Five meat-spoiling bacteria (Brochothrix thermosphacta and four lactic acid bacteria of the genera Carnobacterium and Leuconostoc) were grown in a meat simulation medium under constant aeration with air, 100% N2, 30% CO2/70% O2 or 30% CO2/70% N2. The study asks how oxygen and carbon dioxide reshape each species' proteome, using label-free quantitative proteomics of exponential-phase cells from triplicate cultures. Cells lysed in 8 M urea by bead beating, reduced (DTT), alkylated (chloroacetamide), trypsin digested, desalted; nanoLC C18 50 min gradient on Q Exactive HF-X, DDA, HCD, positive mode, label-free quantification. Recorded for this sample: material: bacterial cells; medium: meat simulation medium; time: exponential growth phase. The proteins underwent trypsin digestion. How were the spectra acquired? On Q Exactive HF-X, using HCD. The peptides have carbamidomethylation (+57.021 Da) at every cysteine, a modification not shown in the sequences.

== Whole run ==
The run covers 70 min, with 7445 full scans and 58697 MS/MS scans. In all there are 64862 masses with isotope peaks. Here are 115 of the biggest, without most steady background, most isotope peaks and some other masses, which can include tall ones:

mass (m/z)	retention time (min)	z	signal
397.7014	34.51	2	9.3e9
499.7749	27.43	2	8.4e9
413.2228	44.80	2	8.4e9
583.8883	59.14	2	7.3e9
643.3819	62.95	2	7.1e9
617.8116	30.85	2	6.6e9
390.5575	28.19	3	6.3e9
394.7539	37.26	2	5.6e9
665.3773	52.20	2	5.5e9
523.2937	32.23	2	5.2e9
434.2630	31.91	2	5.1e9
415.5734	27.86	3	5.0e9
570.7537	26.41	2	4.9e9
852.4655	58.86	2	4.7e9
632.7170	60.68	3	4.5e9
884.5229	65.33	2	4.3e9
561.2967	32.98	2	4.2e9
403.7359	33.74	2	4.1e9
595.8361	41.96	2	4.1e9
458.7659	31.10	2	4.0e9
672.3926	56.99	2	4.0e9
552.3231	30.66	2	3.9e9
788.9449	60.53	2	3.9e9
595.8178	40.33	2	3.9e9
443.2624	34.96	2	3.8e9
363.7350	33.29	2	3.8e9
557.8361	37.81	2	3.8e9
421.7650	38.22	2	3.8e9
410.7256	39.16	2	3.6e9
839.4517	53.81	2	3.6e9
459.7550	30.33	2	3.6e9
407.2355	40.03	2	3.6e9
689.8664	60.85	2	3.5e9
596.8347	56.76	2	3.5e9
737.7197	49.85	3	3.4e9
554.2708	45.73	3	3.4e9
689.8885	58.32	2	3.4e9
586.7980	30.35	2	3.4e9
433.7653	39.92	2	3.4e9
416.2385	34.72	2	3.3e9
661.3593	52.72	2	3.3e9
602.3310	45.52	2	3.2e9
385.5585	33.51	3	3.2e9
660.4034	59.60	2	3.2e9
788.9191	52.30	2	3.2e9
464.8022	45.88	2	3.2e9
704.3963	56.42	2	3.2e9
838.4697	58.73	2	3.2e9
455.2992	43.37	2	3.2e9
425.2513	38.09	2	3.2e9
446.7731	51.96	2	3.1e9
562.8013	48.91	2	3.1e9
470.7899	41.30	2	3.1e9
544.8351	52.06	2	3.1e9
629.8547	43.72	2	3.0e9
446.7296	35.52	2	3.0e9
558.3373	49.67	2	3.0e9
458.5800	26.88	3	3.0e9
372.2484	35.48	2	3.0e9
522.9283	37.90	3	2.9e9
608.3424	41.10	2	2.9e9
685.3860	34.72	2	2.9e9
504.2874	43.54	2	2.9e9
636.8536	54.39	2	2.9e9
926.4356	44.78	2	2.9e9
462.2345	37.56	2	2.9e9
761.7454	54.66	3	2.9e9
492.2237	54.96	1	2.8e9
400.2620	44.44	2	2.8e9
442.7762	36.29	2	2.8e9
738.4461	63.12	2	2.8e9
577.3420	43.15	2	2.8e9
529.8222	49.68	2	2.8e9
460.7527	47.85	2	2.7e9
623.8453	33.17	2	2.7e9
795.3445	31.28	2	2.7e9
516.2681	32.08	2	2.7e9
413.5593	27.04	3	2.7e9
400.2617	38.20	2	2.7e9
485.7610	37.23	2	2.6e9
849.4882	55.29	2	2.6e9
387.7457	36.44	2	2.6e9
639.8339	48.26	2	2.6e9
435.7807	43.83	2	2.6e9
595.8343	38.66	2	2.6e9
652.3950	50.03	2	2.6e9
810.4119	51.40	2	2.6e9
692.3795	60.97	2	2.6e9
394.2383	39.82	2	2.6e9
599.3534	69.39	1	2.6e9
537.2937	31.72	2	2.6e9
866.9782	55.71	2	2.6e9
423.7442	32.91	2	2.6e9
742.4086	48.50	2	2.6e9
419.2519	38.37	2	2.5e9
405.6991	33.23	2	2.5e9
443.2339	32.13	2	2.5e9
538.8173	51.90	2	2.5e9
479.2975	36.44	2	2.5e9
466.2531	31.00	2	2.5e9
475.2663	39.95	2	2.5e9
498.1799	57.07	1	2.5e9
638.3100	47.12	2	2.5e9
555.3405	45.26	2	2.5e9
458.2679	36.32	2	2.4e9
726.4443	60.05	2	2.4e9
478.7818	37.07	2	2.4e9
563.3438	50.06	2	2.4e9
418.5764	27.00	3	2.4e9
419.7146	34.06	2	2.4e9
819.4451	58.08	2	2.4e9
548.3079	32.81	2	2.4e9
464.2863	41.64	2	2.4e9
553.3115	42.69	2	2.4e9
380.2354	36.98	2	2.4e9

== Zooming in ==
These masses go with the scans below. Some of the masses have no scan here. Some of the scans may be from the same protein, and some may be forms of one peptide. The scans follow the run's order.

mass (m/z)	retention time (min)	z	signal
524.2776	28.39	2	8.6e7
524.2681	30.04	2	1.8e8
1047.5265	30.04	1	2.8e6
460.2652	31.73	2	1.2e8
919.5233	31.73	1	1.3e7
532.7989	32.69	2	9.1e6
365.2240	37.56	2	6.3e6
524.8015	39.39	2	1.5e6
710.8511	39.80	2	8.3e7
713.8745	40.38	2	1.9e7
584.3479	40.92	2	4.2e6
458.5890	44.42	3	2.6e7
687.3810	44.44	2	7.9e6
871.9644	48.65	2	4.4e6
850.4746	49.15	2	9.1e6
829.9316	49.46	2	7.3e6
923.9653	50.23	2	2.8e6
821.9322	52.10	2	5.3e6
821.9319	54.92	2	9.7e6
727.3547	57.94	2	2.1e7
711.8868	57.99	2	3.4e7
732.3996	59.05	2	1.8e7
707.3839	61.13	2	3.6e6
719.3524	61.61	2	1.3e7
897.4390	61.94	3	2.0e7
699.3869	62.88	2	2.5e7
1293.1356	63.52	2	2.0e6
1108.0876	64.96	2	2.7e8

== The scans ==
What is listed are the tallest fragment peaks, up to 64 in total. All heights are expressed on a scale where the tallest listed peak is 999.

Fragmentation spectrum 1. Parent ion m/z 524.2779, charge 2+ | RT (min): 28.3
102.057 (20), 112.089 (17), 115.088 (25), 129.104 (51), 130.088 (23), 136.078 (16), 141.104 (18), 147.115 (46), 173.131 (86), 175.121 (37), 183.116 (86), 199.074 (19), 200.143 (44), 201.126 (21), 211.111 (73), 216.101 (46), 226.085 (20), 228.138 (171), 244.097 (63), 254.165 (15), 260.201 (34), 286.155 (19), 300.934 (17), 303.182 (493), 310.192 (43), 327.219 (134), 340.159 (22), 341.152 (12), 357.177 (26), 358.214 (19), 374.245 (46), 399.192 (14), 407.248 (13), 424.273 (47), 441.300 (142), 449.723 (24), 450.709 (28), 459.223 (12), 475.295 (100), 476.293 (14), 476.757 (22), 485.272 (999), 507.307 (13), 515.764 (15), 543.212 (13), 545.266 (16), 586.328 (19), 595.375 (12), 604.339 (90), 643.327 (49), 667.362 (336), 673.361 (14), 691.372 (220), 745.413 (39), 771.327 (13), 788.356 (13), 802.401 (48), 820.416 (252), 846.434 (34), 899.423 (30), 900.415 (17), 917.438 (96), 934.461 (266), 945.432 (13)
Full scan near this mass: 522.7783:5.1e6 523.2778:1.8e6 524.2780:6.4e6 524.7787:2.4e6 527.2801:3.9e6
Fragment assignments:
| m/z | ion |
|---|---|
| 102.057 | E immonium |
| 129.104 | y1-H2O |
| 130.088 | y1-NH3 |
| 147.115 | y1 |
| 200.143 | a2 |
| 211.111 | b2-NH3 |
| 228.138 | b2 |
| 260.201 | y2 |
| 340.159 | b3-NH3 |
| 374.245 | y3 |
| 459.223 | y8-NH3²⁺ |
| 475.295 | y4 |
| 515.764 | parent-NH3²⁺ |
| 586.328 | y5-H2O |
| 604.339 | y5 |
| 673.361 | y6-H2O |
| 691.372 | y6 |
| 771.327 | b7-NH3 |
| 788.356 | b7 |
| 802.401 | y7-H2O |
| 820.416 | y7 |
| 917.438 | y8-NH3 |
| 934.461 | y8 |
Assignment: INESETNLK
Posterior probability: 99%

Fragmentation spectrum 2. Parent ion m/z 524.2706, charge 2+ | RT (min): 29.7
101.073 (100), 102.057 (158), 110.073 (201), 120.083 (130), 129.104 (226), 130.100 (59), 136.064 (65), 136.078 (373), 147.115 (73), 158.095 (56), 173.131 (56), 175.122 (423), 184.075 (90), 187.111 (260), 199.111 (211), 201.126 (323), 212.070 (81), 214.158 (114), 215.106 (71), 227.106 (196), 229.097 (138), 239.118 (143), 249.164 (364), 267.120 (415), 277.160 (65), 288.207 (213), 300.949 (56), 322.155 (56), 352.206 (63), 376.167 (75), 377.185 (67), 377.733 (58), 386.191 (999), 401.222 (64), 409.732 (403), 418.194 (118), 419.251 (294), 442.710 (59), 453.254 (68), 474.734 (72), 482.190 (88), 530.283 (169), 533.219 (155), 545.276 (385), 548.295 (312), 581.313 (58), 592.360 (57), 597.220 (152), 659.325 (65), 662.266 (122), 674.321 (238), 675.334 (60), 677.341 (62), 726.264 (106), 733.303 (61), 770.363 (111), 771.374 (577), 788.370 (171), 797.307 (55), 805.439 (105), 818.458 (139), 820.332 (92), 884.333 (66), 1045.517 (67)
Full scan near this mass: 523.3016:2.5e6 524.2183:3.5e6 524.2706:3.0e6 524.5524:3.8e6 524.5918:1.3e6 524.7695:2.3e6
Fragment assignments:
| m/z | ion |
|---|---|
| 102.057 | E immonium |
| 136.078 | Y immonium |
| 158.095 | y1-NH3 |
| 175.122 | y1 |
| 249.164 | a2 |
| 277.160 | b2 |
| 377.185 | y7-H2O²⁺ |
| 386.191 | y7²⁺ |
| 401.222 | y3 |
| 545.276 | y5 |
| 674.321 | y6 |
| 771.374 | y7 |
Assignment: LYPEGSPER
Posterior probability: 90%

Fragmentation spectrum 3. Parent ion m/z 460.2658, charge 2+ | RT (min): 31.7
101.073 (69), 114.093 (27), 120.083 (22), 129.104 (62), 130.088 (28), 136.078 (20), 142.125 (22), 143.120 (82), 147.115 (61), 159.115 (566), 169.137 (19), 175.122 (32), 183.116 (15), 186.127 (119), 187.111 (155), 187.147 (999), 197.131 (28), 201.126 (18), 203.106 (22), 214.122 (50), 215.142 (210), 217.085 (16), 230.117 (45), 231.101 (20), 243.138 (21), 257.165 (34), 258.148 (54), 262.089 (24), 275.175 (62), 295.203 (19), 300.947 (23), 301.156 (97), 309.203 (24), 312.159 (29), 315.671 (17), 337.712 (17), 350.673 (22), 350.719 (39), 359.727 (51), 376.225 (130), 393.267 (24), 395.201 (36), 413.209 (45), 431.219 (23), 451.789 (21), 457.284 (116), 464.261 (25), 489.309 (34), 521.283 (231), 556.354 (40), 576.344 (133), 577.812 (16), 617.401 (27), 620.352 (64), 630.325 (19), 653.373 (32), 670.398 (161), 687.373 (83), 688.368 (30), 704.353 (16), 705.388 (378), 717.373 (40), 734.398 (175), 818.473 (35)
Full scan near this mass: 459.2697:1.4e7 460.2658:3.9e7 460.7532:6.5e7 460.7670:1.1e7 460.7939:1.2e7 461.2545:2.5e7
Fragment assignments:
| m/z | ion |
|---|---|
| 101.073 | Q immonium |
| 129.104 | y1-H2O |
| 130.088 | y1-NH3 |
| 147.115 | y1 |
| 183.116 | int SI-H2O |
| 187.147 | a2 |
| 197.131 | b2-H2O |
| 201.126 | int SI |
| 215.142 | b2 |
| 217.085 | int ES |
| 230.117 | int TQ |
| 243.138 | int LE |
| 257.165 | y2-H2O |
| 258.148 | y2-NH3 |
| 275.175 | y2 |
| 376.225 | y3 |
| 413.209 | b4-H2O |
| 431.219 | b4 |
| 489.309 | y4 |
| 576.344 | y5 |
| 687.373 | y6-H2O |
| 688.368 | y6-NH3 |
| 705.388 | y6 |
| 818.473 | y7 |
Assignment: TLESITQK
Posterior probability: 99%

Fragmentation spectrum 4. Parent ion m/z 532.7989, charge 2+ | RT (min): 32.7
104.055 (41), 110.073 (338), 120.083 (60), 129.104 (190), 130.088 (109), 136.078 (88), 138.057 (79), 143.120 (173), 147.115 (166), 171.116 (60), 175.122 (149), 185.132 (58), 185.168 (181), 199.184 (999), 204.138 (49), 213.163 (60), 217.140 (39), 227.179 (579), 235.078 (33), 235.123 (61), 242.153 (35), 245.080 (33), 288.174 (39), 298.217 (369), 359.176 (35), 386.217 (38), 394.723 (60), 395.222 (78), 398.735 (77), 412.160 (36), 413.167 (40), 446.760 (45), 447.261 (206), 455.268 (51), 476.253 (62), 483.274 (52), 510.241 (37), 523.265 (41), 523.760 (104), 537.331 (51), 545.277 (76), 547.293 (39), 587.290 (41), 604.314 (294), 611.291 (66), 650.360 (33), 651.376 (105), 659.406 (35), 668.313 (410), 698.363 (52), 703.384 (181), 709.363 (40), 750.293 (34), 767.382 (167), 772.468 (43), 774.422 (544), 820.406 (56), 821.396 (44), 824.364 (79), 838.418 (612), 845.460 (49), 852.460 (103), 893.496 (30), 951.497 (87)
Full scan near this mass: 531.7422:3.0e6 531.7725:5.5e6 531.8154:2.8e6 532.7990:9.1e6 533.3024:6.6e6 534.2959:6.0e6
Fragment assignments:
| m/z | ion |
|---|---|
| 104.055 | M immonium |
| 143.120 | int AV-CO |
| 171.116 | int AV |
| 175.122 | y1 |
| 185.132 | int IA |
| 199.184 | a2 |
| 227.179 | b2 |
| 235.078 | int SM(+15.99) |
| 298.217 | b3 |
| 476.253 | y9²⁺ |
| 510.241 | y4 |
| 547.293 | y5-CH4SO |
| 604.314 | y6-CH4SO |
| 611.291 | y5 |
| 668.313 | y6 |
| 703.384 | y7-CH4SO |
| 767.382 | y7 |
| 774.422 | y8-CH4SO |
| 820.406 | y8-H2O |
| 821.396 | y8-NH3 |
| 838.418 | y8 |
| 951.497 | y9 |
Assignment: IIAVGTTSM(+15.99)R
Posterior probability: 95%

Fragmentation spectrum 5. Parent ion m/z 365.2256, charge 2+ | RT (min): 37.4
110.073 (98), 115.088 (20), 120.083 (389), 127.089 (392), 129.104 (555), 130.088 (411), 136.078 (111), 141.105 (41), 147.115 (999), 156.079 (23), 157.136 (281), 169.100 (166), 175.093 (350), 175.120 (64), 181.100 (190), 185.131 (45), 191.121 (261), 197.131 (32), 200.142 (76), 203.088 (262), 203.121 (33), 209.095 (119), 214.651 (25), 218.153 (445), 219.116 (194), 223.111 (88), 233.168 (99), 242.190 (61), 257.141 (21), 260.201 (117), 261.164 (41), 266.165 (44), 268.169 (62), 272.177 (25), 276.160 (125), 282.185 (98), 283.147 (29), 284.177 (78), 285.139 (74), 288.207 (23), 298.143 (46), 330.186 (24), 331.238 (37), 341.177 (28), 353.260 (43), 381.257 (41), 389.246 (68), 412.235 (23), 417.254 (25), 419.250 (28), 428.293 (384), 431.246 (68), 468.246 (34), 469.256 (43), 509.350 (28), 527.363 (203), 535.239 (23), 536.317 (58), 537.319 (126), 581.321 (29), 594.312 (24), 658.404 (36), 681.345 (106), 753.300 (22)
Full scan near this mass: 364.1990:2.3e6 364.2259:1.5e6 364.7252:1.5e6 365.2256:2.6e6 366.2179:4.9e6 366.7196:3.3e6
Fragment assignments:
| m/z | ion |
|---|---|
| 129.104 | y1-H2O |
| 130.088 | y1-NH3 |
| 147.115 | y1 |
| 175.093 | a2 |
| 203.088 | b2 |
| 214.651 | y4²⁺ |
| 242.190 | y2-H2O |
| 260.201 | y2 |
| 268.169 | int VPA |
| 282.185 | int PAI |
| 331.238 | y3 |
| 381.257 | int VPAI |
| 428.293 | y4 |
| 527.363 | y5 |
| 658.404 | y6 |
Assignment: AMVPAIK
Posterior probability: 99%

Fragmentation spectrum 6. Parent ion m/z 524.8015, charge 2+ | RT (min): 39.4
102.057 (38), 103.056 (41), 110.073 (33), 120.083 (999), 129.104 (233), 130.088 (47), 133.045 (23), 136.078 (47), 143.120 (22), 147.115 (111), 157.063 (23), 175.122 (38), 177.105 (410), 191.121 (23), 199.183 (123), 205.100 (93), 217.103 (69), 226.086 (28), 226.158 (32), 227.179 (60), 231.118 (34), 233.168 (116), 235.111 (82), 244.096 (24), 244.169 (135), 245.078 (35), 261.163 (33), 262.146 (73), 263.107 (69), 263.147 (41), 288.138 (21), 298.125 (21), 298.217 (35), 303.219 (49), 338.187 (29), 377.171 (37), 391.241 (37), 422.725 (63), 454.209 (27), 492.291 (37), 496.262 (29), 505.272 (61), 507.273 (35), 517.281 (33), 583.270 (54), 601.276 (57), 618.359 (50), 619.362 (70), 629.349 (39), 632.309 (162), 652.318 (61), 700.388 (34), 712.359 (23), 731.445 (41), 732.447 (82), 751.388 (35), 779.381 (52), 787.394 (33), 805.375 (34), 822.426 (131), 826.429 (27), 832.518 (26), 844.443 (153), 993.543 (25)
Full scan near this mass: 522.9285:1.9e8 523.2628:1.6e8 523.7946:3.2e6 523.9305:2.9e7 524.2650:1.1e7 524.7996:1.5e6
Fragment assignments:
| m/z | ion |
|---|---|
| 175.122 | y1 |
| 199.183 | a2 |
| 227.179 | b2 |
| 298.217 | b3 |
| 652.318 | y6 |
| 751.388 | y7 |
| 822.426 | y8 |
Assignment: IIAVGTTSMR
Posterior probability: 50%

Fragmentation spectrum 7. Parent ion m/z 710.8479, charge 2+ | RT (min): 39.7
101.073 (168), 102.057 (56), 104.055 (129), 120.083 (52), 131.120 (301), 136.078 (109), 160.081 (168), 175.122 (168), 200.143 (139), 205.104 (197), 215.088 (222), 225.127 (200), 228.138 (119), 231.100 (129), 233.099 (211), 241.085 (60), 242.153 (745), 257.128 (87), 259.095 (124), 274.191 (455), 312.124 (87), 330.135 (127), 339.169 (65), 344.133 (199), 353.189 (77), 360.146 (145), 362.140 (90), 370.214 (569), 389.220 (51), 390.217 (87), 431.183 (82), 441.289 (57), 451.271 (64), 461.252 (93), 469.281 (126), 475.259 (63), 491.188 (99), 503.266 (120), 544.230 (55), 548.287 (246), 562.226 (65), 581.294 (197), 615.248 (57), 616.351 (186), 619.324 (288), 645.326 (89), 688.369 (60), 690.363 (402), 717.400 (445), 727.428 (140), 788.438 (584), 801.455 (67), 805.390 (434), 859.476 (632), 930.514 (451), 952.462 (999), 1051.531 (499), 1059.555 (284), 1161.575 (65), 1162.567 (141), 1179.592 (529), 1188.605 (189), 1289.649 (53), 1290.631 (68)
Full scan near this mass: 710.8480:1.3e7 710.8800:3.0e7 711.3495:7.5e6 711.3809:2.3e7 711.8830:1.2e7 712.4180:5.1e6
Fragment assignments:
| m/z | ion |
|---|---|
| 102.057 | E immonium |
| 104.055 | M immonium |
| 175.122 | y1 |
| 205.104 | a2 |
| 215.088 | b2-H2O |
| 233.099 | b2 |
| 274.191 | y2 |
| 312.124 | int EEA-H2O |
| 330.135 | int EEA |
| 344.133 | b3-H2O |
| 360.146 | int TEE |
| 362.140 | b3 |
| 389.220 | y3 |
| 431.183 | int TEEA |
| 491.188 | b4 |
| 503.266 | y4 |
| 562.226 | b5 |
| 615.248 | b6-H2O |
| 616.351 | y5 |
| 645.326 | y12²⁺ |
| 717.400 | y6 |
| 788.438 | y7 |
| 859.476 | y8 |
| 930.514 | y9 |
| 1059.555 | y10 |
| 1188.605 | y11 |
| 1289.649 | y12 |
Assignment: MTEEAAATLNDVR
Posterior probability: 99%
Probable co-eluting peptide: LQQVFDAASATNR, charge 2, m/z 710.87; its peaks: b2 242.153, b3 370.214, y3 390.217, y4 461.252, b4 469.281, y5 548.287, y6 619.324, y7 690.363, y8 805.390, y9 952.462, y10 1051.531, y11 1179.592

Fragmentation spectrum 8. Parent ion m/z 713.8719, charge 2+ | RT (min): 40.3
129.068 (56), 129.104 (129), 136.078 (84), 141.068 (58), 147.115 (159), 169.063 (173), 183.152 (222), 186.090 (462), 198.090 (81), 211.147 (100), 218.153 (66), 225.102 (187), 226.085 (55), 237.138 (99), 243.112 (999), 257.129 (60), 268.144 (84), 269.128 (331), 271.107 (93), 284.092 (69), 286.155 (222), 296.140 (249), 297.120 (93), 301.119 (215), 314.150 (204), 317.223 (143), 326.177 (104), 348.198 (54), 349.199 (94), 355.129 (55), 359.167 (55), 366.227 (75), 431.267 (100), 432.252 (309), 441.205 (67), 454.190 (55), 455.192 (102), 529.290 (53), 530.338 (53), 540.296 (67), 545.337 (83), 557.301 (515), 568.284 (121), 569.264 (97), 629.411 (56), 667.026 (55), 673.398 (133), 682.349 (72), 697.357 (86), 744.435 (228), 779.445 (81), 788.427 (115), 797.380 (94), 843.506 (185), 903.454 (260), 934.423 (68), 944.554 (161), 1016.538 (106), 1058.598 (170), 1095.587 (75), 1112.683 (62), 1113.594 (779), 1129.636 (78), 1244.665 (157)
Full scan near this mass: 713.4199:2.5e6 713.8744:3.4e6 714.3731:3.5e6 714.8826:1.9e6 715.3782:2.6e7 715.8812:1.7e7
Fragment assignments:
| m/z | ion |
|---|---|
| 129.068 | int GA |
| 129.104 | y1-H2O |
| 147.115 | y1 |
| 169.063 | b2-NH3 |
| 183.152 | int PI-CO |
| 186.090 | b2 |
| 211.147 | int PI |
| 225.102 | b3-H2O |
| 226.085 | b3-NH3 |
| 243.112 | b3 |
| 286.155 | a4 |
| 296.140 | b4-H2O |
| 297.120 | b4-NH3 |
| 314.150 | b4 |
| 317.223 | y3 |
| 326.177 | int PID |
| 432.252 | y4 |
| 441.205 | int PIDD |
| 545.337 | y5 |
| 557.301 | y11²⁺ |
| 569.264 | int PIDDGA |
| 673.398 | y7 |
| 788.427 | y8 |
| 903.454 | y9 |
| 1016.538 | y10 |
| 1095.587 | y11-H2O |
| 1113.594 | y11 |
Assignment: ANGAPIDDGAIN(+0.98)GIK
Posterior probability: 98%

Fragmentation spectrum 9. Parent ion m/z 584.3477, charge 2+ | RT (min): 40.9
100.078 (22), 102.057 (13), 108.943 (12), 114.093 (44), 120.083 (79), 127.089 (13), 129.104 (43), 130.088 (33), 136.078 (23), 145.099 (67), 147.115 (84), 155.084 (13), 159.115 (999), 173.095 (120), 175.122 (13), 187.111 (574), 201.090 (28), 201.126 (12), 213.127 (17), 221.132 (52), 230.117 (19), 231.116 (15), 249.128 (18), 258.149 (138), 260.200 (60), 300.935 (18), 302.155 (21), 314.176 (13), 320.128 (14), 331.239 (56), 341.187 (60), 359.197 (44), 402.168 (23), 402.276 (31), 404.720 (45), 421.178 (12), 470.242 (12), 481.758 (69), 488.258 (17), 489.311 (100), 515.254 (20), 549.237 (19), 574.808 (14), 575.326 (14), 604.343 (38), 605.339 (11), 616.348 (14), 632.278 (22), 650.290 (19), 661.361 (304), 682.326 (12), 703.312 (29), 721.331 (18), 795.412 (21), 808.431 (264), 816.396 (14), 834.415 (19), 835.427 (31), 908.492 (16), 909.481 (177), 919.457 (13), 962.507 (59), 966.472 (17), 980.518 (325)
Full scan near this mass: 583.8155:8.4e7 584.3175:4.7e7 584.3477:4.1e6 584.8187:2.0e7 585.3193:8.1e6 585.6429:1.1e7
Fragment assignments:
| m/z | ion |
|---|---|
| 102.057 | E immonium |
| 129.104 | y1-H2O |
| 130.088 | y1-NH3 |
| 147.115 | y1 |
| 260.200 | y2 |
| 682.326 | b7 |
| 795.412 | b8 |
| 908.492 | b9 |
Assignment: TGGHTEVLLLK
Posterior probability: 65%

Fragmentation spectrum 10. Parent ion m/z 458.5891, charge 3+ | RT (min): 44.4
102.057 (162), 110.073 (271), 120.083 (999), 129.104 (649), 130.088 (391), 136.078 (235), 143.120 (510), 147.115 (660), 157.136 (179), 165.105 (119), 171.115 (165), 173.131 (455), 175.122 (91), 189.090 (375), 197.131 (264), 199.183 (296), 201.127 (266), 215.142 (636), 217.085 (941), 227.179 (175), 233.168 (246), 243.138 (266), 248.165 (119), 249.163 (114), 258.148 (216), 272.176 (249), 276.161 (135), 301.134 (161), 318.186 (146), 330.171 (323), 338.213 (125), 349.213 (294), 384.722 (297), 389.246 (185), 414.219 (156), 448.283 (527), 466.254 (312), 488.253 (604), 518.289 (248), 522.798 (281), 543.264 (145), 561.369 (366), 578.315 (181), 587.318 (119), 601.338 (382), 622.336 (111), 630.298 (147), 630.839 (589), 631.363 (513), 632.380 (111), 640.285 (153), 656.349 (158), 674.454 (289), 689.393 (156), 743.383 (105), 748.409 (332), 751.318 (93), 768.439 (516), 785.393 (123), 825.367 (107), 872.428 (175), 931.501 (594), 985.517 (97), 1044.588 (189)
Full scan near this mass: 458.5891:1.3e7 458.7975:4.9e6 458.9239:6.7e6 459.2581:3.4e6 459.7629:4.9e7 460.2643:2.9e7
Fragment assignments:
| m/z | ion |
|---|---|
| 102.057 | E immonium |
| 110.073 | H immonium |
| 129.104 | y1-H2O |
| 130.088 | y1-NH3 |
| 136.078 | Y immonium |
| 147.115 | y1 |
| 173.131 | a2 |
| 201.127 | b2 |
| 258.148 | y2-H2O |
| 276.161 | y2 |
| 330.171 | b3 |
| 384.722 | y6²⁺ |
| 389.246 | y3 |
| 414.219 | int IYH |
| 466.254 | y7²⁺ |
| 518.289 | y4 |
| 522.798 | y8²⁺ |
| 543.264 | int EIYH |
| 578.315 | y9-H2O²⁺ |
| 587.318 | y9²⁺ |
| 630.839 | y10²⁺ |
| 743.383 | b6 |
| 768.439 | y6 |
| 931.501 | y7 |
| 985.517 | b8 |
| 1044.588 | y8 |
Assignment: ISEIYHIELEK
Posterior probability: 99%

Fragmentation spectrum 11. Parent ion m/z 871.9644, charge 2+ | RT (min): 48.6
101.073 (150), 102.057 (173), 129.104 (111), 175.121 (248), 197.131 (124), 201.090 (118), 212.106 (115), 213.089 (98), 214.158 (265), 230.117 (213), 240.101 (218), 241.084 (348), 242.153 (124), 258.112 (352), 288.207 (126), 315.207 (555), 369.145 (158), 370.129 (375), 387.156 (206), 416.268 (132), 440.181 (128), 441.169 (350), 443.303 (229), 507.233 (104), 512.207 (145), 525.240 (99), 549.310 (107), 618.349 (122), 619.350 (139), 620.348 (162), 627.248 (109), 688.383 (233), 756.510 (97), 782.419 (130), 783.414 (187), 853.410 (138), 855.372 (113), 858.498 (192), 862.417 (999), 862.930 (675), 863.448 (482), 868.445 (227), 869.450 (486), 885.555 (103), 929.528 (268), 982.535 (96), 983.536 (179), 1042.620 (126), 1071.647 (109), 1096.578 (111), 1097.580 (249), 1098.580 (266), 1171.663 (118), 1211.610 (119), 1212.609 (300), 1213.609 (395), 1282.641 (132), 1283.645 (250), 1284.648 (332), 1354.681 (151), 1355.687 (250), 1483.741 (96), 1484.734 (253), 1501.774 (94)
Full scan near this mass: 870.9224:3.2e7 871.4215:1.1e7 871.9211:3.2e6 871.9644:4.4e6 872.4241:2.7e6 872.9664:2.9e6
Fragment assignments:
| m/z | ion |
|---|---|
| 101.073 | a1 |
| 102.057 | E immonium |
| 129.104 | y1-H2O |
| 214.158 | a2 |
| 242.153 | b2 |
| 315.207 | y3 |
| 443.303 | y4 |
| 525.240 | b5-H2O |
| 756.510 | y7 |
| 863.448 | parent-NH3²⁺ |
| 885.555 | y8 |
| 1071.647 | y9 |
| 1355.687 | y12-NH3 |
| 1484.734 | y13-NH3 |
| 1501.774 | y13 |
Assignment: QLEGDEWETLVKPAK
Posterior probability: 90%

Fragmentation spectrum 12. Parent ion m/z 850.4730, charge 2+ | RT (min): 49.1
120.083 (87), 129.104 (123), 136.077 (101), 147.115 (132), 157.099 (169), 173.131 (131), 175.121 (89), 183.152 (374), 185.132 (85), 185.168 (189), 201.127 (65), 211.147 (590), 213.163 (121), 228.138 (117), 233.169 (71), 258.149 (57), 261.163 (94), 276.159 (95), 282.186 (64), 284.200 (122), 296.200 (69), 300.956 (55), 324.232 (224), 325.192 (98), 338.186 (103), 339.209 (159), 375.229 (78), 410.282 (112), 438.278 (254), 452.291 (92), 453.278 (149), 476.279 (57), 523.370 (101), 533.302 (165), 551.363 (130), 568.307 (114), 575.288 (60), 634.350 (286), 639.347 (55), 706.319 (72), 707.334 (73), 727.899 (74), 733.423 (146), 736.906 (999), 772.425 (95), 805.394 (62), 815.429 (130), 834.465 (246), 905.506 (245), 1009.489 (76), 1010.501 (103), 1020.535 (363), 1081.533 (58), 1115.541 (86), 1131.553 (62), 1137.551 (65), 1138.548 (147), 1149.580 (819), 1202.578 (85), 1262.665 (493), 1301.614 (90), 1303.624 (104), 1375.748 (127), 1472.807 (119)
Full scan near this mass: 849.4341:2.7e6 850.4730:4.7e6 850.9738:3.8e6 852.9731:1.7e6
Fragment assignments:
| m/z | ion |
|---|---|
| 129.104 | a2 |
| 157.099 | b2 |
| 175.121 | y1 |
| 228.138 | b3 |
| 258.149 | int GVT |
| 282.186 | int API |
| 284.200 | int IIG |
| 324.232 | int PII |
| 325.192 | b4 |
| 339.209 | int GAPI |
| 410.282 | a5 |
| 438.278 | b5 |
| 523.370 | a6 |
| 551.363 | b6 |
| 575.288 | y10²⁺ |
| 727.899 | y13-H2O²⁺ |
| 736.906 | y13²⁺ |
| 772.425 | y14²⁺ |
| 1131.553 | y10-H2O |
| 1149.580 | y10 |
| 1262.665 | y11 |
| 1375.748 | y12 |
| 1472.807 | y13 |
Assignment: VGAPIIGVTLAM(+15.99)EEQR
Posterior probability: 75%

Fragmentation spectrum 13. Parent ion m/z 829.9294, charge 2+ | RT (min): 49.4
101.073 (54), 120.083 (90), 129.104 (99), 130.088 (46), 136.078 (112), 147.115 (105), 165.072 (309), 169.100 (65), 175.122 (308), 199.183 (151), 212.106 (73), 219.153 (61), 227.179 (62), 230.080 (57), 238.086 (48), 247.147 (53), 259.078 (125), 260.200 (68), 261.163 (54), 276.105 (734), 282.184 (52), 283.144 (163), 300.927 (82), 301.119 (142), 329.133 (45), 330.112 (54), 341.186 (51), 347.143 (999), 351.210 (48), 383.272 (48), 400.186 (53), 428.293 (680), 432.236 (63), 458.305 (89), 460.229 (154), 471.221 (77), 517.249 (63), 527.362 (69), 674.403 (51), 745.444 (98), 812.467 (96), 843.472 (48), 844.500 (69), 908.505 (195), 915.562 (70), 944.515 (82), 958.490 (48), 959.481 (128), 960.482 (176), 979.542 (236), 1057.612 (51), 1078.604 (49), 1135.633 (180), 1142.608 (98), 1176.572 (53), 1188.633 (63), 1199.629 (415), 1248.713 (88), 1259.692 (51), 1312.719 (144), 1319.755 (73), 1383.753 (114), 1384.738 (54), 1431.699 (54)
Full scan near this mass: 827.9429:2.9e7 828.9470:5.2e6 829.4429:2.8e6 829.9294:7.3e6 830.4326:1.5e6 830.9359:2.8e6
Compared with scan 5, the neutral mass is about 929.41 Da heavier. Shared peaks include that scan's y1, y2, y4 and y5.
Fragment assignments:
| m/z | ion |
|---|---|
| 101.073 | Q immonium |
| 129.104 | y1-H2O |
| 130.088 | y1-NH3 |
| 136.078 | Y immonium |
| 147.115 | y1 |
| 169.100 | int PA |
| 212.106 | b2-CH4SO |
| 259.078 | b2-NH3 |
| 260.200 | y2 |
| 276.105 | b2 |
| 282.184 | int PAI |
| 283.144 | b3-CH4SO |
| 329.133 | b3-H2O |
| 347.143 | b3 |
| 428.293 | y4 |
| 432.236 | a4 |
| 460.229 | b4 |
| 517.249 | b5 |
| 527.362 | y5 |
| 674.403 | y6 |
| 745.444 | y7 |
| 844.500 | y8-CH4SO |
| 908.505 | y8 |
| 979.542 | y9 |
| 1078.604 | y10-CH4SO |
| 1135.633 | y11-CH4SO |
| 1142.608 | y10 |
| 1199.629 | y11 |
| 1248.713 | y12-CH4SO |
| 1312.719 | y12 |
| 1319.755 | y13-CH4SO |
| 1383.753 | y13 |
Assignment: M(+15.99)QALGYAYAM(+15.99)VPAIK
Posterior probability: 99%

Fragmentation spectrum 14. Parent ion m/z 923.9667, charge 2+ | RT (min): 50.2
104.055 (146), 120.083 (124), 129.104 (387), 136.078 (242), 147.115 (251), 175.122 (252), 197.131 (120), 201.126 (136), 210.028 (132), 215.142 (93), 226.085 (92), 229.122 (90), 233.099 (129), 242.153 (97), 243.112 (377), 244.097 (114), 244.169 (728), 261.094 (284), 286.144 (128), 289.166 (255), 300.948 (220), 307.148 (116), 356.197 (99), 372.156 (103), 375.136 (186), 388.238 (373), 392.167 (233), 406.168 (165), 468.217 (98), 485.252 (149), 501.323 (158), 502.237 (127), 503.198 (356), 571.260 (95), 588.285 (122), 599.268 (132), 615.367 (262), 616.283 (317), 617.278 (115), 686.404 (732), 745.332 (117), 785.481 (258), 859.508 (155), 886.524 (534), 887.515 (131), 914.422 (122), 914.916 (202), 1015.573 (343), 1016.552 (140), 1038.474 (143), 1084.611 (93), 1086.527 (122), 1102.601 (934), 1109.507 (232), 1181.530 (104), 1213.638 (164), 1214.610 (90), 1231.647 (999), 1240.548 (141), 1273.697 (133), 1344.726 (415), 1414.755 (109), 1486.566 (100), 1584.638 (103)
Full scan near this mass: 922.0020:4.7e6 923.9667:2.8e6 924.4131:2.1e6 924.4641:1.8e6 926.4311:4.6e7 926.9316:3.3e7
Fragment assignments:
| m/z | ion |
|---|---|
| 104.055 | M immonium |
| 175.122 | y1 |
| 201.126 | int TV |
| 226.085 | int EN-H2O |
| 233.099 | a2 |
| 243.112 | int NQ |
| 244.097 | int EN |
| 261.094 | b2 |
| 289.166 | y2 |
| 356.197 | int NQL |
| 372.156 | int ENQ |
| 375.136 | b3 |
| 388.238 | y3 |
| 501.323 | y4 |
| 503.198 | b4 |
| 599.268 | b5-NH3 |
| 615.367 | y5 |
| 616.283 | b5 |
| 686.404 | y6 |
| 745.332 | b6 |
| 785.481 | y7 |
| 886.524 | y8 |
| 1015.573 | y9 |
| 1102.601 | y10 |
| 1213.638 | y11-H2O |
| 1214.610 | y11-NH3 |
| 1231.647 | y11 |
| 1344.726 | y12 |
Assignment: MENQLESETVANIVNR
Posterior probability: 99%
Probable co-eluting peptide: AAVDSYMADPENYICK, charge 2, m/z 923.91; its peaks: y1 147.115, b3 242.153, y2 307.148, y8 1038.474, y9 1109.507, y10 1240.548

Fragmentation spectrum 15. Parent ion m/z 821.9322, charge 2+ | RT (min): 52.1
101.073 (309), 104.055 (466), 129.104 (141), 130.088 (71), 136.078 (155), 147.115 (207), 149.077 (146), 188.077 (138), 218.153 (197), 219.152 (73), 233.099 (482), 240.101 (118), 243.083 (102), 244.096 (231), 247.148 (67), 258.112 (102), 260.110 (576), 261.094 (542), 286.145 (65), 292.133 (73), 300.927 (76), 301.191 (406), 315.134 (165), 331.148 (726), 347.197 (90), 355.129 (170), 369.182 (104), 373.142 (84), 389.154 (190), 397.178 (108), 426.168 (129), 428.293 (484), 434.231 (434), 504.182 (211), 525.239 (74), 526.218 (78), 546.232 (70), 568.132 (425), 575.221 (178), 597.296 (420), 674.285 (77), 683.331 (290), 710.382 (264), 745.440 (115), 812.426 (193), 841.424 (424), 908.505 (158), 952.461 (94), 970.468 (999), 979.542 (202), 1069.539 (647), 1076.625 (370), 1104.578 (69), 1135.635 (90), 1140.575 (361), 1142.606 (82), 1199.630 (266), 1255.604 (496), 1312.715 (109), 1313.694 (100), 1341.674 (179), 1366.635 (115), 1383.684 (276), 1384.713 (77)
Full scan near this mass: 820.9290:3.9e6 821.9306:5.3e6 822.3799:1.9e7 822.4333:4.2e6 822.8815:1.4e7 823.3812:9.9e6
Against scan 13, this peptide measures about 15.99 Da lighter. The peaks in common include that scan's y1, y4, y7, y8, y9, y10, y11 and y12. Shifted by that mass: that scan's b2 to 260.110, b3 to 331.148.
Fragment assignments:
| m/z | ion |
|---|---|
| 101.073 | Q immonium |
| 104.055 | M immonium |
| 129.104 | y1-H2O |
| 130.088 | y1-NH3 |
| 136.078 | Y immonium |
| 147.115 | y1 |
| 243.083 | b2-NH3 |
| 260.110 | b2 |
| 292.133 | int GYA |
| 331.148 | b3 |
| 428.293 | y4 |
| 745.440 | y7 |
| 908.505 | y8 |
| 979.542 | y9 |
| 1135.635 | y11-CH4SO |
| 1142.606 | y10 |
| 1199.630 | y11 |
| 1312.715 | y12 |
| 1366.635 | b13-NH3 |
Assignment: MQALGYAYAM(+15.99)VPAIK
Posterior probability: 99%

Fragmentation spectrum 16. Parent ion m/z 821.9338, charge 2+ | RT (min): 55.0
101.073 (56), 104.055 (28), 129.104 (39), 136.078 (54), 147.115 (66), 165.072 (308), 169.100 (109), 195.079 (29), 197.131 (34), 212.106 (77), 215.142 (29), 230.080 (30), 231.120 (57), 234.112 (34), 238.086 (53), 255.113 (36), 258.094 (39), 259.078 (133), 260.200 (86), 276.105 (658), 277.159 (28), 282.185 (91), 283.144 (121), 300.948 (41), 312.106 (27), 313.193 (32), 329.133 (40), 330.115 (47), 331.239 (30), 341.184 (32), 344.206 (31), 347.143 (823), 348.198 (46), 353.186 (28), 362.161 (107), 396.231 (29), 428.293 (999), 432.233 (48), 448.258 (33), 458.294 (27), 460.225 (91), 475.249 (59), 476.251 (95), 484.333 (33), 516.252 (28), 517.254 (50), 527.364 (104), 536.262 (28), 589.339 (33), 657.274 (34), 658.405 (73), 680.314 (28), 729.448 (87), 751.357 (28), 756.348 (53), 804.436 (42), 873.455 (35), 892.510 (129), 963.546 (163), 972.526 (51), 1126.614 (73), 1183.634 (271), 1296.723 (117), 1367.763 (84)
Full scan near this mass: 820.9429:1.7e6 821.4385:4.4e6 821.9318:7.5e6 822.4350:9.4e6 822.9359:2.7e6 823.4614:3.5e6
Relative to scan 13, this peptide measures about 15.99 Da lighter. Shared peaks include that scan's b2, b3, b4, b5, y1, y2, y4 and y5. Shifted by that mass: scan 13's y6 to 658.405, y7 to 729.448, y8 to 892.510, y9 to 963.546, y10 to 1126.614.
Fragment assignments:
| m/z | ion |
|---|---|
| 101.073 | Q immonium |
| 104.055 | M immonium |
| 129.104 | y1-H2O |
| 136.078 | Y immonium |
| 147.115 | y1 |
| 169.100 | int PA |
| 197.131 | int VP |
| 212.106 | b2-CH4SO |
| 231.120 | int MV |
| 258.094 | b2-H2O |
| 259.078 | b2-NH3 |
| 260.200 | y2 |
| 276.105 | b2 |
| 282.185 | int PAI |
| 283.144 | b3-CH4SO |
| 313.193 | int QAL |
| 329.133 | b3-H2O |
| 330.115 | b3-NH3 |
| 331.239 | y3 |
| 347.143 | b3 |
| 396.231 | b4-CH4SO |
| 428.293 | y4 |
| 432.233 | a4 |
| 460.225 | b4 |
| 517.254 | b5 |
| 527.364 | y5 |
| 658.405 | y6 |
| 680.314 | b6 |
| 729.448 | y7 |
| 751.357 | b7 |
| 892.510 | y8 |
| 963.546 | y9 |
| 1126.614 | y10 |
| 1183.634 | y11 |
| 1296.723 | y12 |
| 1367.763 | y13 |
Assignment: M(+15.99)QALGYAYAMVPAIK
Posterior probability: 99%

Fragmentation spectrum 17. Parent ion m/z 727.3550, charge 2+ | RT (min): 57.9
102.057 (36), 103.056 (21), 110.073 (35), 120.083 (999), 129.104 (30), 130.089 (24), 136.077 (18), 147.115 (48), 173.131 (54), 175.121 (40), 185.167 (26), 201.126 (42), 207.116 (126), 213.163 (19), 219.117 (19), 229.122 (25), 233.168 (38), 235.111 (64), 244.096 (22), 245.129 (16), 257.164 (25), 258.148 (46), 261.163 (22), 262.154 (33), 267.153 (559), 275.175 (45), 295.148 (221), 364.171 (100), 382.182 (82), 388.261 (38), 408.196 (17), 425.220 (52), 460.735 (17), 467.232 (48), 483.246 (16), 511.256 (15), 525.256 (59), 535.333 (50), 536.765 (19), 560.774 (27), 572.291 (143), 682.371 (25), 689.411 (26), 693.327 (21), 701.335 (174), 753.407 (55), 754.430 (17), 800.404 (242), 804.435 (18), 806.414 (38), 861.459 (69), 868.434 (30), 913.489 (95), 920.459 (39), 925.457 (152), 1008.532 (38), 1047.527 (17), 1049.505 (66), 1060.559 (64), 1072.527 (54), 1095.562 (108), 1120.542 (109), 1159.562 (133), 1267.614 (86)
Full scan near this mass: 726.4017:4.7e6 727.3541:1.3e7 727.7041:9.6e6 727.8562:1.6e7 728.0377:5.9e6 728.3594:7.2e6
Fragment assignments:
| m/z | ion |
|---|---|
| 120.083 | F immonium |
| 129.104 | y1-H2O |
| 130.089 | y1-NH3 |
| 147.115 | y1 |
| 207.116 | int FS-CO |
| 233.168 | int FL-CO |
| 235.111 | int FS |
| 244.096 | int GDA |
| 257.164 | y2-H2O |
| 258.148 | y2-NH3 |
| 261.163 | int FL |
| 267.153 | a2 |
| 275.175 | y2 |
| 295.148 | b2 |
| 364.171 | b3-H2O |
| 382.182 | b3 |
| 388.261 | y3 |
| 535.333 | y4 |
| 536.765 | y9²⁺ |
| 682.371 | y5 |
| 689.411 | y6-CH4SO |
| 753.407 | y6 |
| 804.435 | y7-CH4SO |
| 861.459 | y8-CH4SO |
| 868.434 | y7 |
| 925.457 | y8 |
| 1008.532 | y9-CH4SO |
| 1072.527 | y9 |
| 1095.562 | y10-CH4SO |
| 1159.562 | y10 |
Assignment: FFSFGDAM(+15.99)FLQK
Posterior probability: 99%
Probable co-eluting peptide: SELHPEINEAFIVEFYSR, charge 3, m/z 727.37; its peaks: y1 175.121, y2 262.154, y3 425.220, b4 467.232, y4 572.291, b6 693.327, y5 701.335, y6 800.404, b7 806.414, y7 913.489, b8 920.459, b9 1049.505, y8 1060.559, b10 1120.542, b11 1267.614

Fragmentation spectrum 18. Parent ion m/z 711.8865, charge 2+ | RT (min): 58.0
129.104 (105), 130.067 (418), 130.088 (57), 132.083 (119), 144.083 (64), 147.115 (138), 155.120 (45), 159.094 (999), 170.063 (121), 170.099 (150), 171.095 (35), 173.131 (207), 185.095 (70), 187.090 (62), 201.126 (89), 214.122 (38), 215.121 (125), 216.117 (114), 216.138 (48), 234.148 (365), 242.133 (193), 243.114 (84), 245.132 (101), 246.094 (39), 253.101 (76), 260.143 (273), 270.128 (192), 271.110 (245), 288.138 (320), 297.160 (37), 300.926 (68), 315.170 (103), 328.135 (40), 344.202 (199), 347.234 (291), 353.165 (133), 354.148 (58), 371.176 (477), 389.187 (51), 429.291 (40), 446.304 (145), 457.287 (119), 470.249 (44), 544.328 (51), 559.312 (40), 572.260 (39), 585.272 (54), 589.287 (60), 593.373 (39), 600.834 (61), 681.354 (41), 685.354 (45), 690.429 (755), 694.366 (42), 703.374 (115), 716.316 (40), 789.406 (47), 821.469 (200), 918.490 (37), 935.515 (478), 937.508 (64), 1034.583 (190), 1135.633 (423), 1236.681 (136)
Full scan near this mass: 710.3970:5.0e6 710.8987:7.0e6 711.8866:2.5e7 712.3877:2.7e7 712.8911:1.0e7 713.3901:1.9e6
Fragment assignments:
| m/z | ion |
|---|---|
| 129.104 | y1-H2O |
| 130.088 | y1-NH3 |
| 147.115 | y1 |
| 159.094 | W immonium |
| 173.131 | int TV-CO |
| 201.126 | int TV |
| 214.122 | int VN |
| 216.138 | y2-H2O |
| 234.148 | y2 |
| 245.132 | int PF |
| 246.094 | int NM |
| 260.143 | a2 |
| 270.128 | b2-H2O |
| 288.138 | b2 |
| 297.160 | int TVN-H2O |
| 315.170 | int TVN |
| 344.202 | int PFV |
| 347.234 | y3 |
| 371.176 | b3-H2O |
| 389.187 | b3 |
| 446.304 | y4 |
| 457.287 | int PFVL |
| 470.249 | b4-H2O |
| 559.312 | y10-H2O²⁺ |
| 585.272 | b5-NH3 |
| 593.373 | y5 |
| 690.429 | y6 |
| 703.374 | parent-NH3²⁺ |
| 716.316 | b6-NH3 |
| 821.469 | y7 |
| 918.490 | y8-NH3 |
| 935.515 | y8 |
| 1034.583 | y9 |
| 1135.633 | y10 |
| 1236.681 | y11 |
Assignment: WTTVNMPFVLSK
Posterior probability: 99%

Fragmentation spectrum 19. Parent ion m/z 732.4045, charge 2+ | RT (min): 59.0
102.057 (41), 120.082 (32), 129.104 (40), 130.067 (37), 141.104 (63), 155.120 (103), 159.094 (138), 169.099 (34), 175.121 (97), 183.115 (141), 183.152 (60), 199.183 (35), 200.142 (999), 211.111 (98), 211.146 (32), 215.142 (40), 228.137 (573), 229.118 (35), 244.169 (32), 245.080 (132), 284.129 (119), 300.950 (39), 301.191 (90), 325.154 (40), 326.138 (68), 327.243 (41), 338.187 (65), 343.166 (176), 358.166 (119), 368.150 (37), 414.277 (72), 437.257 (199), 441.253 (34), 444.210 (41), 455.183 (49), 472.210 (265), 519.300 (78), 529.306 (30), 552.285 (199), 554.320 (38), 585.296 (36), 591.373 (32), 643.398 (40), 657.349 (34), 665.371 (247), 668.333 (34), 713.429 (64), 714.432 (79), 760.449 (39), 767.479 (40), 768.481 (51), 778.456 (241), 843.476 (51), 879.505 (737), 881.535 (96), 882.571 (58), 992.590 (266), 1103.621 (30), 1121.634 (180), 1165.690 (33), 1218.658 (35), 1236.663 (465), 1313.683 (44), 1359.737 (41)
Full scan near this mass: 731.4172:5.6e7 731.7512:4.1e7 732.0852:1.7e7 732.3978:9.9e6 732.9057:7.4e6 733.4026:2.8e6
Fragment assignments:
| m/z | ion |
|---|---|
| 102.057 | E immonium |
| 175.121 | y1 |
| 200.142 | a2 |
| 211.111 | b2-NH3 |
| 215.142 | int IT |
| 228.137 | b2 |
| 245.080 | int DE |
| 325.154 | b3-H2O |
| 326.138 | b3-NH3 |
| 338.187 | y2 |
| 343.166 | b3 |
| 358.166 | int LDE |
| 437.257 | y3 |
| 455.183 | b4-NH3 |
| 472.210 | b4 |
| 552.285 | y4 |
| 585.296 | b5 |
| 665.371 | y5 |
| 668.333 | b6-H2O |
| 760.449 | y6-H2O |
| 778.456 | y6 |
| 879.505 | y7 |
| 992.590 | y8 |
| 1103.621 | y9-H2O |
| 1121.634 | y9 |
| 1218.658 | y10-H2O |
| 1236.663 | y10 |
Assignment: NLDEITLLDVYR
Posterior probability: 99%
Probable co-eluting peptide: KVVPITEIPADWEALDIGPK, charge 3, m/z 731.08; its peaks: y2 244.169, y3 301.191, b3 327.243, y4 414.277, y5 529.306, y7 713.429, b7 767.479

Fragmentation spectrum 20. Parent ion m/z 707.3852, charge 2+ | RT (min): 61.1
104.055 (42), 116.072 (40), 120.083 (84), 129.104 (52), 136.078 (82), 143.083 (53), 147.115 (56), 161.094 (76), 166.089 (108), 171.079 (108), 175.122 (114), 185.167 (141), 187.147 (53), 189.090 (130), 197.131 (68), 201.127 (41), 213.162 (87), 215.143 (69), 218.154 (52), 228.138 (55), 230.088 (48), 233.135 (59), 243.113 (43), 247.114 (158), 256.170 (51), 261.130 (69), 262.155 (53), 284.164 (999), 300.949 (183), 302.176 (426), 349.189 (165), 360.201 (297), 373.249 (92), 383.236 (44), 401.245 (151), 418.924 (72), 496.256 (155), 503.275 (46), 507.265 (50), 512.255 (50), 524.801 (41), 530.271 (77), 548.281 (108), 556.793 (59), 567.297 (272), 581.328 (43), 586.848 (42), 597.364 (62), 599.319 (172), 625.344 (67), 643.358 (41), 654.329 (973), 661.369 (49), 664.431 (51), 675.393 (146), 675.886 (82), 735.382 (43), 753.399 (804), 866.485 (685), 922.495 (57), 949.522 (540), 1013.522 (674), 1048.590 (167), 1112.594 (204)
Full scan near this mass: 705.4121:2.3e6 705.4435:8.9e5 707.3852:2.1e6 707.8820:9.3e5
Fragment assignments:
| m/z | ion |
|---|---|
| 104.055 | M immonium |
| 120.083 | F immonium |
| 161.094 | a2 |
| 171.079 | b2-H2O |
| 175.122 | y1 |
| 185.167 | int LV-CO |
| 187.147 | int TL-CO |
| 189.090 | b2 |
| 197.131 | int TL-H2O |
| 213.162 | int LV |
| 215.143 | int TL |
| 233.135 | int M(+15.99)L-CO |
| 247.114 | int VM(+15.99) |
| 261.130 | int M(+15.99)L |
| 262.155 | y2 |
| 284.164 | b3-H2O |
| 302.176 | b3 |
| 349.189 | y3 |
| 360.201 | int LVM(+15.99) |
| 373.249 | a4 |
| 383.236 | b4-H2O |
| 401.245 | b4 |
| 496.256 | y4 |
| 507.265 | y9²⁺ |
| 530.271 | b5-H2O |
| 548.281 | b5 |
| 567.297 | y5 |
| 643.358 | b6-H2O |
| 654.329 | y6 |
| 661.369 | b6 |
| 735.382 | y7-H2O |
| 753.399 | y7 |
| 866.485 | y8 |
| 949.522 | y9-CH4SO |
| 1013.522 | y9 |
| 1048.590 | y10-CH4SO |
| 1112.594 | y10 |
Assignment: STLVM(+15.99)LVSAFSSR
Posterior probability: 99%

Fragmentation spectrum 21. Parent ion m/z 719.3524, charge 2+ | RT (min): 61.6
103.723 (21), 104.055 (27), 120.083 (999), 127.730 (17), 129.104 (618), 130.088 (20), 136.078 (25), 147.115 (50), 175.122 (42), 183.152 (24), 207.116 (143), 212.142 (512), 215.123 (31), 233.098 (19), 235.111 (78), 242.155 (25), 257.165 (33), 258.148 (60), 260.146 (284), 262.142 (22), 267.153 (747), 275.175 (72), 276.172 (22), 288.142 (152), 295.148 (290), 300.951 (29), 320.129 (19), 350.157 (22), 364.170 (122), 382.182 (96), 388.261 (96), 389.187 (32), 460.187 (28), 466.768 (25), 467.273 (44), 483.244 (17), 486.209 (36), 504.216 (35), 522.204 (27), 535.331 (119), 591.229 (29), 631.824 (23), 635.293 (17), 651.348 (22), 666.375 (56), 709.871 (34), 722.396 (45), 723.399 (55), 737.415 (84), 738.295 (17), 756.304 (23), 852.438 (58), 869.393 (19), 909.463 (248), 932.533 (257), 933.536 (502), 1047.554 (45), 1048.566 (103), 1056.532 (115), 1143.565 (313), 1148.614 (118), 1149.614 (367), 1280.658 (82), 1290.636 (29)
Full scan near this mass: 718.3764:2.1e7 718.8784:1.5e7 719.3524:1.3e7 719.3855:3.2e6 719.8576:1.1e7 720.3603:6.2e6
Against scan 17, the neutral mass is about 16.01 Da lighter. The peaks in common include scan 17's b2, b3, y1, y2, y3 and y4. Moved by the same mass: scan 17's y5 to 666.375, y6 to 737.415, y7 to 852.438, y8 to 909.463, y9 to 1056.532.
Fragment assignments:
| m/z | ion |
|---|---|
| 104.055 | M immonium |
| 120.083 | F immonium |
| 129.104 | y1-H2O |
| 130.088 | y1-NH3 |
| 147.115 | y1 |
| 207.116 | int FS-CO |
| 235.111 | int FS |
| 242.155 | int LQ |
| 257.165 | y2-H2O |
| 258.148 | y2-NH3 |
| 267.153 | a2 |
| 275.175 | y2 |
| 295.148 | b2 |
| 320.129 | int FGD |
| 350.157 | int AMF |
| 364.170 | b3-H2O |
| 382.182 | b3 |
| 388.261 | y3 |
| 535.331 | y4 |
| 666.375 | y5 |
| 737.415 | y6 |
| 852.438 | y7 |
| 909.463 | y8 |
| 1056.532 | y9 |
| 1143.565 | y10 |
| 1290.636 | y11 |
Assignment: FFSFGDAMFLQK
Posterior probability: 90%

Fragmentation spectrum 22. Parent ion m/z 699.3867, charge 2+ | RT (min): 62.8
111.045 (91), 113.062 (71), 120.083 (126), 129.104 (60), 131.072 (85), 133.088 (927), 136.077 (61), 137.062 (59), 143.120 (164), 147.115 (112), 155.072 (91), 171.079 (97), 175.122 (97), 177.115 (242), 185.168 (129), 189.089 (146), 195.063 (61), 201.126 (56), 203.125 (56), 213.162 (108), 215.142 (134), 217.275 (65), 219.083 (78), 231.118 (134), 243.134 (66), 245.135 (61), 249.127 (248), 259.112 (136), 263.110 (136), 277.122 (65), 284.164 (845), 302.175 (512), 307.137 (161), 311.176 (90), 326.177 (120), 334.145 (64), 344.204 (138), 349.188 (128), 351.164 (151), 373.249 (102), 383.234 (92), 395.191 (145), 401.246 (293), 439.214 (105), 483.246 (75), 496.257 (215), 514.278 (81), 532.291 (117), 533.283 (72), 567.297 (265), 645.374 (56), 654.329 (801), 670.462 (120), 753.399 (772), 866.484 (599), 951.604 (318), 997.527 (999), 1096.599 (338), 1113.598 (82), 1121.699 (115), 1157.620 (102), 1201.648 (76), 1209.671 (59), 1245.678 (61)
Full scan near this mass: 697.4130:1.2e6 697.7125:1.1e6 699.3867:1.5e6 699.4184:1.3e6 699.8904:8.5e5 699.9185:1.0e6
Relative to scan 20, this peptide measures about 16.00 Da lighter. Recurring here: scan 20's b4, y1, y3, y4, y5, y6, y7 and y8. Moved by the same mass: that scan's b5 to 532.291, b6 to 645.374, y9 to 997.527, y10 to 1096.599.
Fragment assignments:
| m/z | ion |
|---|---|
| 120.083 | F immonium |
| 171.079 | b2-H2O |
| 175.122 | y1 |
| 185.168 | int LV-CO |
| 189.089 | b2 |
| 203.125 | int VM-CO |
| 213.162 | int LV |
| 215.142 | int TL |
| 231.118 | int VM |
| 245.135 | int ML |
| 284.164 | b3-H2O |
| 302.175 | b3 |
| 344.204 | int LVM |
| 349.188 | y3 |
| 373.249 | a4 |
| 383.234 | b4-H2O |
| 401.246 | b4 |
| 496.257 | y4 |
| 514.278 | b5-H2O |
| 532.291 | b5 |
| 567.297 | y5 |
| 645.374 | b6 |
| 654.329 | y6 |
| 753.399 | y7 |
| 866.484 | y8 |
| 997.527 | y9 |
| 1096.599 | y10 |
| 1209.671 | y11 |
Assignment: STLVMLVSAFSSR
Posterior probability: 99%

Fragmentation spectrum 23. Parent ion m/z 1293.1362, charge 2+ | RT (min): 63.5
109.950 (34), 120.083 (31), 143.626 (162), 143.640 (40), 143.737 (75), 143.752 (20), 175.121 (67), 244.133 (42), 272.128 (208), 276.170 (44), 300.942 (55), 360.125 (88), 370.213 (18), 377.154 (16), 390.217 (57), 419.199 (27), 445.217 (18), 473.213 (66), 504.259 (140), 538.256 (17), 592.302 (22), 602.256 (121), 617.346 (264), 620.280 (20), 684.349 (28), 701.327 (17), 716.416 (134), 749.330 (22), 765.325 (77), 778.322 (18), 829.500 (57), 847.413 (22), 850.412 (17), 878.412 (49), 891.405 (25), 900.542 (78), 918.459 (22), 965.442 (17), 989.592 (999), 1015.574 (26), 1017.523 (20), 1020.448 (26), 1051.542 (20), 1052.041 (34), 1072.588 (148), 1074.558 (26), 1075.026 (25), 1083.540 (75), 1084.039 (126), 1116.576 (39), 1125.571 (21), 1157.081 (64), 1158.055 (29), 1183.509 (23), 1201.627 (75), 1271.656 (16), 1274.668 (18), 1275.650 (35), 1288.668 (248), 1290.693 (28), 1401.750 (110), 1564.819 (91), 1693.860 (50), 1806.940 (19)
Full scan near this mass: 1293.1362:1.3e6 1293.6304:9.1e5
Fragment assignments:
| m/z | ion |
|---|---|
| 120.083 | F immonium |
| 175.121 | y1 |
| 244.133 | a3 |
| 272.128 | b3 |
| 276.170 | y2 |
| 360.125 | int PDM(+15.99) |
| 390.217 | y3 |
| 419.199 | b4 |
| 473.213 | int PDM(+15.99)L |
| 504.259 | y4 |
| 602.256 | int PDM(+15.99)LE |
| 617.346 | y5 |
| 716.416 | y6 |
| 765.325 | int PDM(+15.99)LEY |
| 778.322 | b7 |
| 829.500 | y7 |
| 891.405 | b8 |
| 900.542 | y8 |
| 1015.574 | y9 |
| 1020.448 | b9 |
| 1051.542 | y19-CH4SO²⁺ |
| 1052.041 | y19-CH4SO²⁺ iso1 |
| 1072.588 | y10 |
| 1075.026 | y19-NH3²⁺ |
| 1083.540 | y19²⁺ |
| 1084.039 | y19²⁺ iso1 |
| 1157.081 | y20²⁺ |
| 1183.509 | b10 |
| 1201.627 | y11 |
| 1288.668 | y12 |
| 1401.750 | y13 |
| 1564.819 | y14 |
| 1693.860 | y15 |
| 1806.940 | y16 |
Assignment: DGVFPDM(+15.99)LEYLSEGDALVLNNTR at M+1
Posterior probability: 98%

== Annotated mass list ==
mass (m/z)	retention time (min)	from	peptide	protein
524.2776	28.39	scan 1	INESETNLK	Putative transcriptional regulator (MarR family) (A0A1D2LNV3)
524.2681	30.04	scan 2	LYPEGSPER	levG
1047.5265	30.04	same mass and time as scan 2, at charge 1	LYPEGSPER	levG
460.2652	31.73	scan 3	TLESITQK	queA
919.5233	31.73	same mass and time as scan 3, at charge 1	TLESITQK	queA
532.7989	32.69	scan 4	IIAVGTTSM(+15.99)R	queA
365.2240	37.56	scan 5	AMVPAIK	levG
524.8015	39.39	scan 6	IIAVGTTSMR (only a guess)	queA, if the peptide is right
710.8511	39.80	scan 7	MTEEAAATLNDVR	queA
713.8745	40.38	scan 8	ANGAPIDDGAIN(+0.98)GIK	levG
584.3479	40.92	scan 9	TGGHTEVLLLK (uncertain)	queA, if the peptide is right
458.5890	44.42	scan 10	ISEIYHIELEK	Putative transcriptional regulator (MarR family) (A0A1D2LNV3)
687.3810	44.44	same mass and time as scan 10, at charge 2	ISEIYHIELEK	Putative transcriptional regulator (MarR family) (A0A1D2LNV3)
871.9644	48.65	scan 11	QLEGDEWETLVKPAK	queA
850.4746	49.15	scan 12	VGAPIIGVTLAM(+15.99)EEQR (uncertain)	levG, if the peptide is right
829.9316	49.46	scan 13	M(+15.99)QALGYAYAM(+15.99)VPAIK	levG
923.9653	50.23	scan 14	MENQLESETVANIVNR	Rrf2 family transcriptional regulator (A0A1D2LF47)
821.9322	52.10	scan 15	MQALGYAYAM(+15.99)VPAIK	levG
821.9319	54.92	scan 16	M(+15.99)QALGYAYAMVPAIK	levG
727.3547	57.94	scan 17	FFSFGDAM(+15.99)FLQK	queA
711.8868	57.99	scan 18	WTTVNMPFVLSK	levG
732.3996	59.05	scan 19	NLDEITLLDVYR	Rrf2 family transcriptional regulator (A0A1D2LF47)
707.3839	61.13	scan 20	STLVM(+15.99)LVSAFSSR	queA
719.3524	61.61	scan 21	FFSFGDAMFLQK	queA
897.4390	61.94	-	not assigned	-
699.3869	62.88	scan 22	STLVMLVSAFSSR	queA
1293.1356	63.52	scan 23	DGVFPDM(+15.99)LEYLSEGDALVLNNTR at M+1	queA
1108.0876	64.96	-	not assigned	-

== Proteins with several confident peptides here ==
- Scans 1 and 10: 2 peptides of Putative transcriptional regulator (MarR family) (BTBSAS_280001, A0A1D2LNV3). These scans cover residues 30-38 and 59-69 of its 154 residues.
- Scans 2, 5, 8, 13, 15, 16 and 18: 5 peptides of PTS mannose transporter subunit IID (levG, A0A1D2KE59). These scans cover residues 36-50, 52-60, 93-107 and 206-217 of its 281 residues. Scan 12 may belong here too.
- Scans 3, 4, 7, 11, 17, 20, 21, 22 and 23: 7 peptides of S-adenosylmethionine:tRNA ribosyltransferase-isomerase (queA, A0A1D2KIQ1). These scans cover residues 40-62, 86-100, 231-243, 249-266, 303-315 and 332-343 of its 343 residues. Scans 6 and 9 may belong here too.
- Scans 14 and 19: 2 peptides of Rrf2 family transcriptional regulator (CNY62_08570, A0A1D2LF47). These scans cover residues 68-79 and 121-136 of its 145 residues.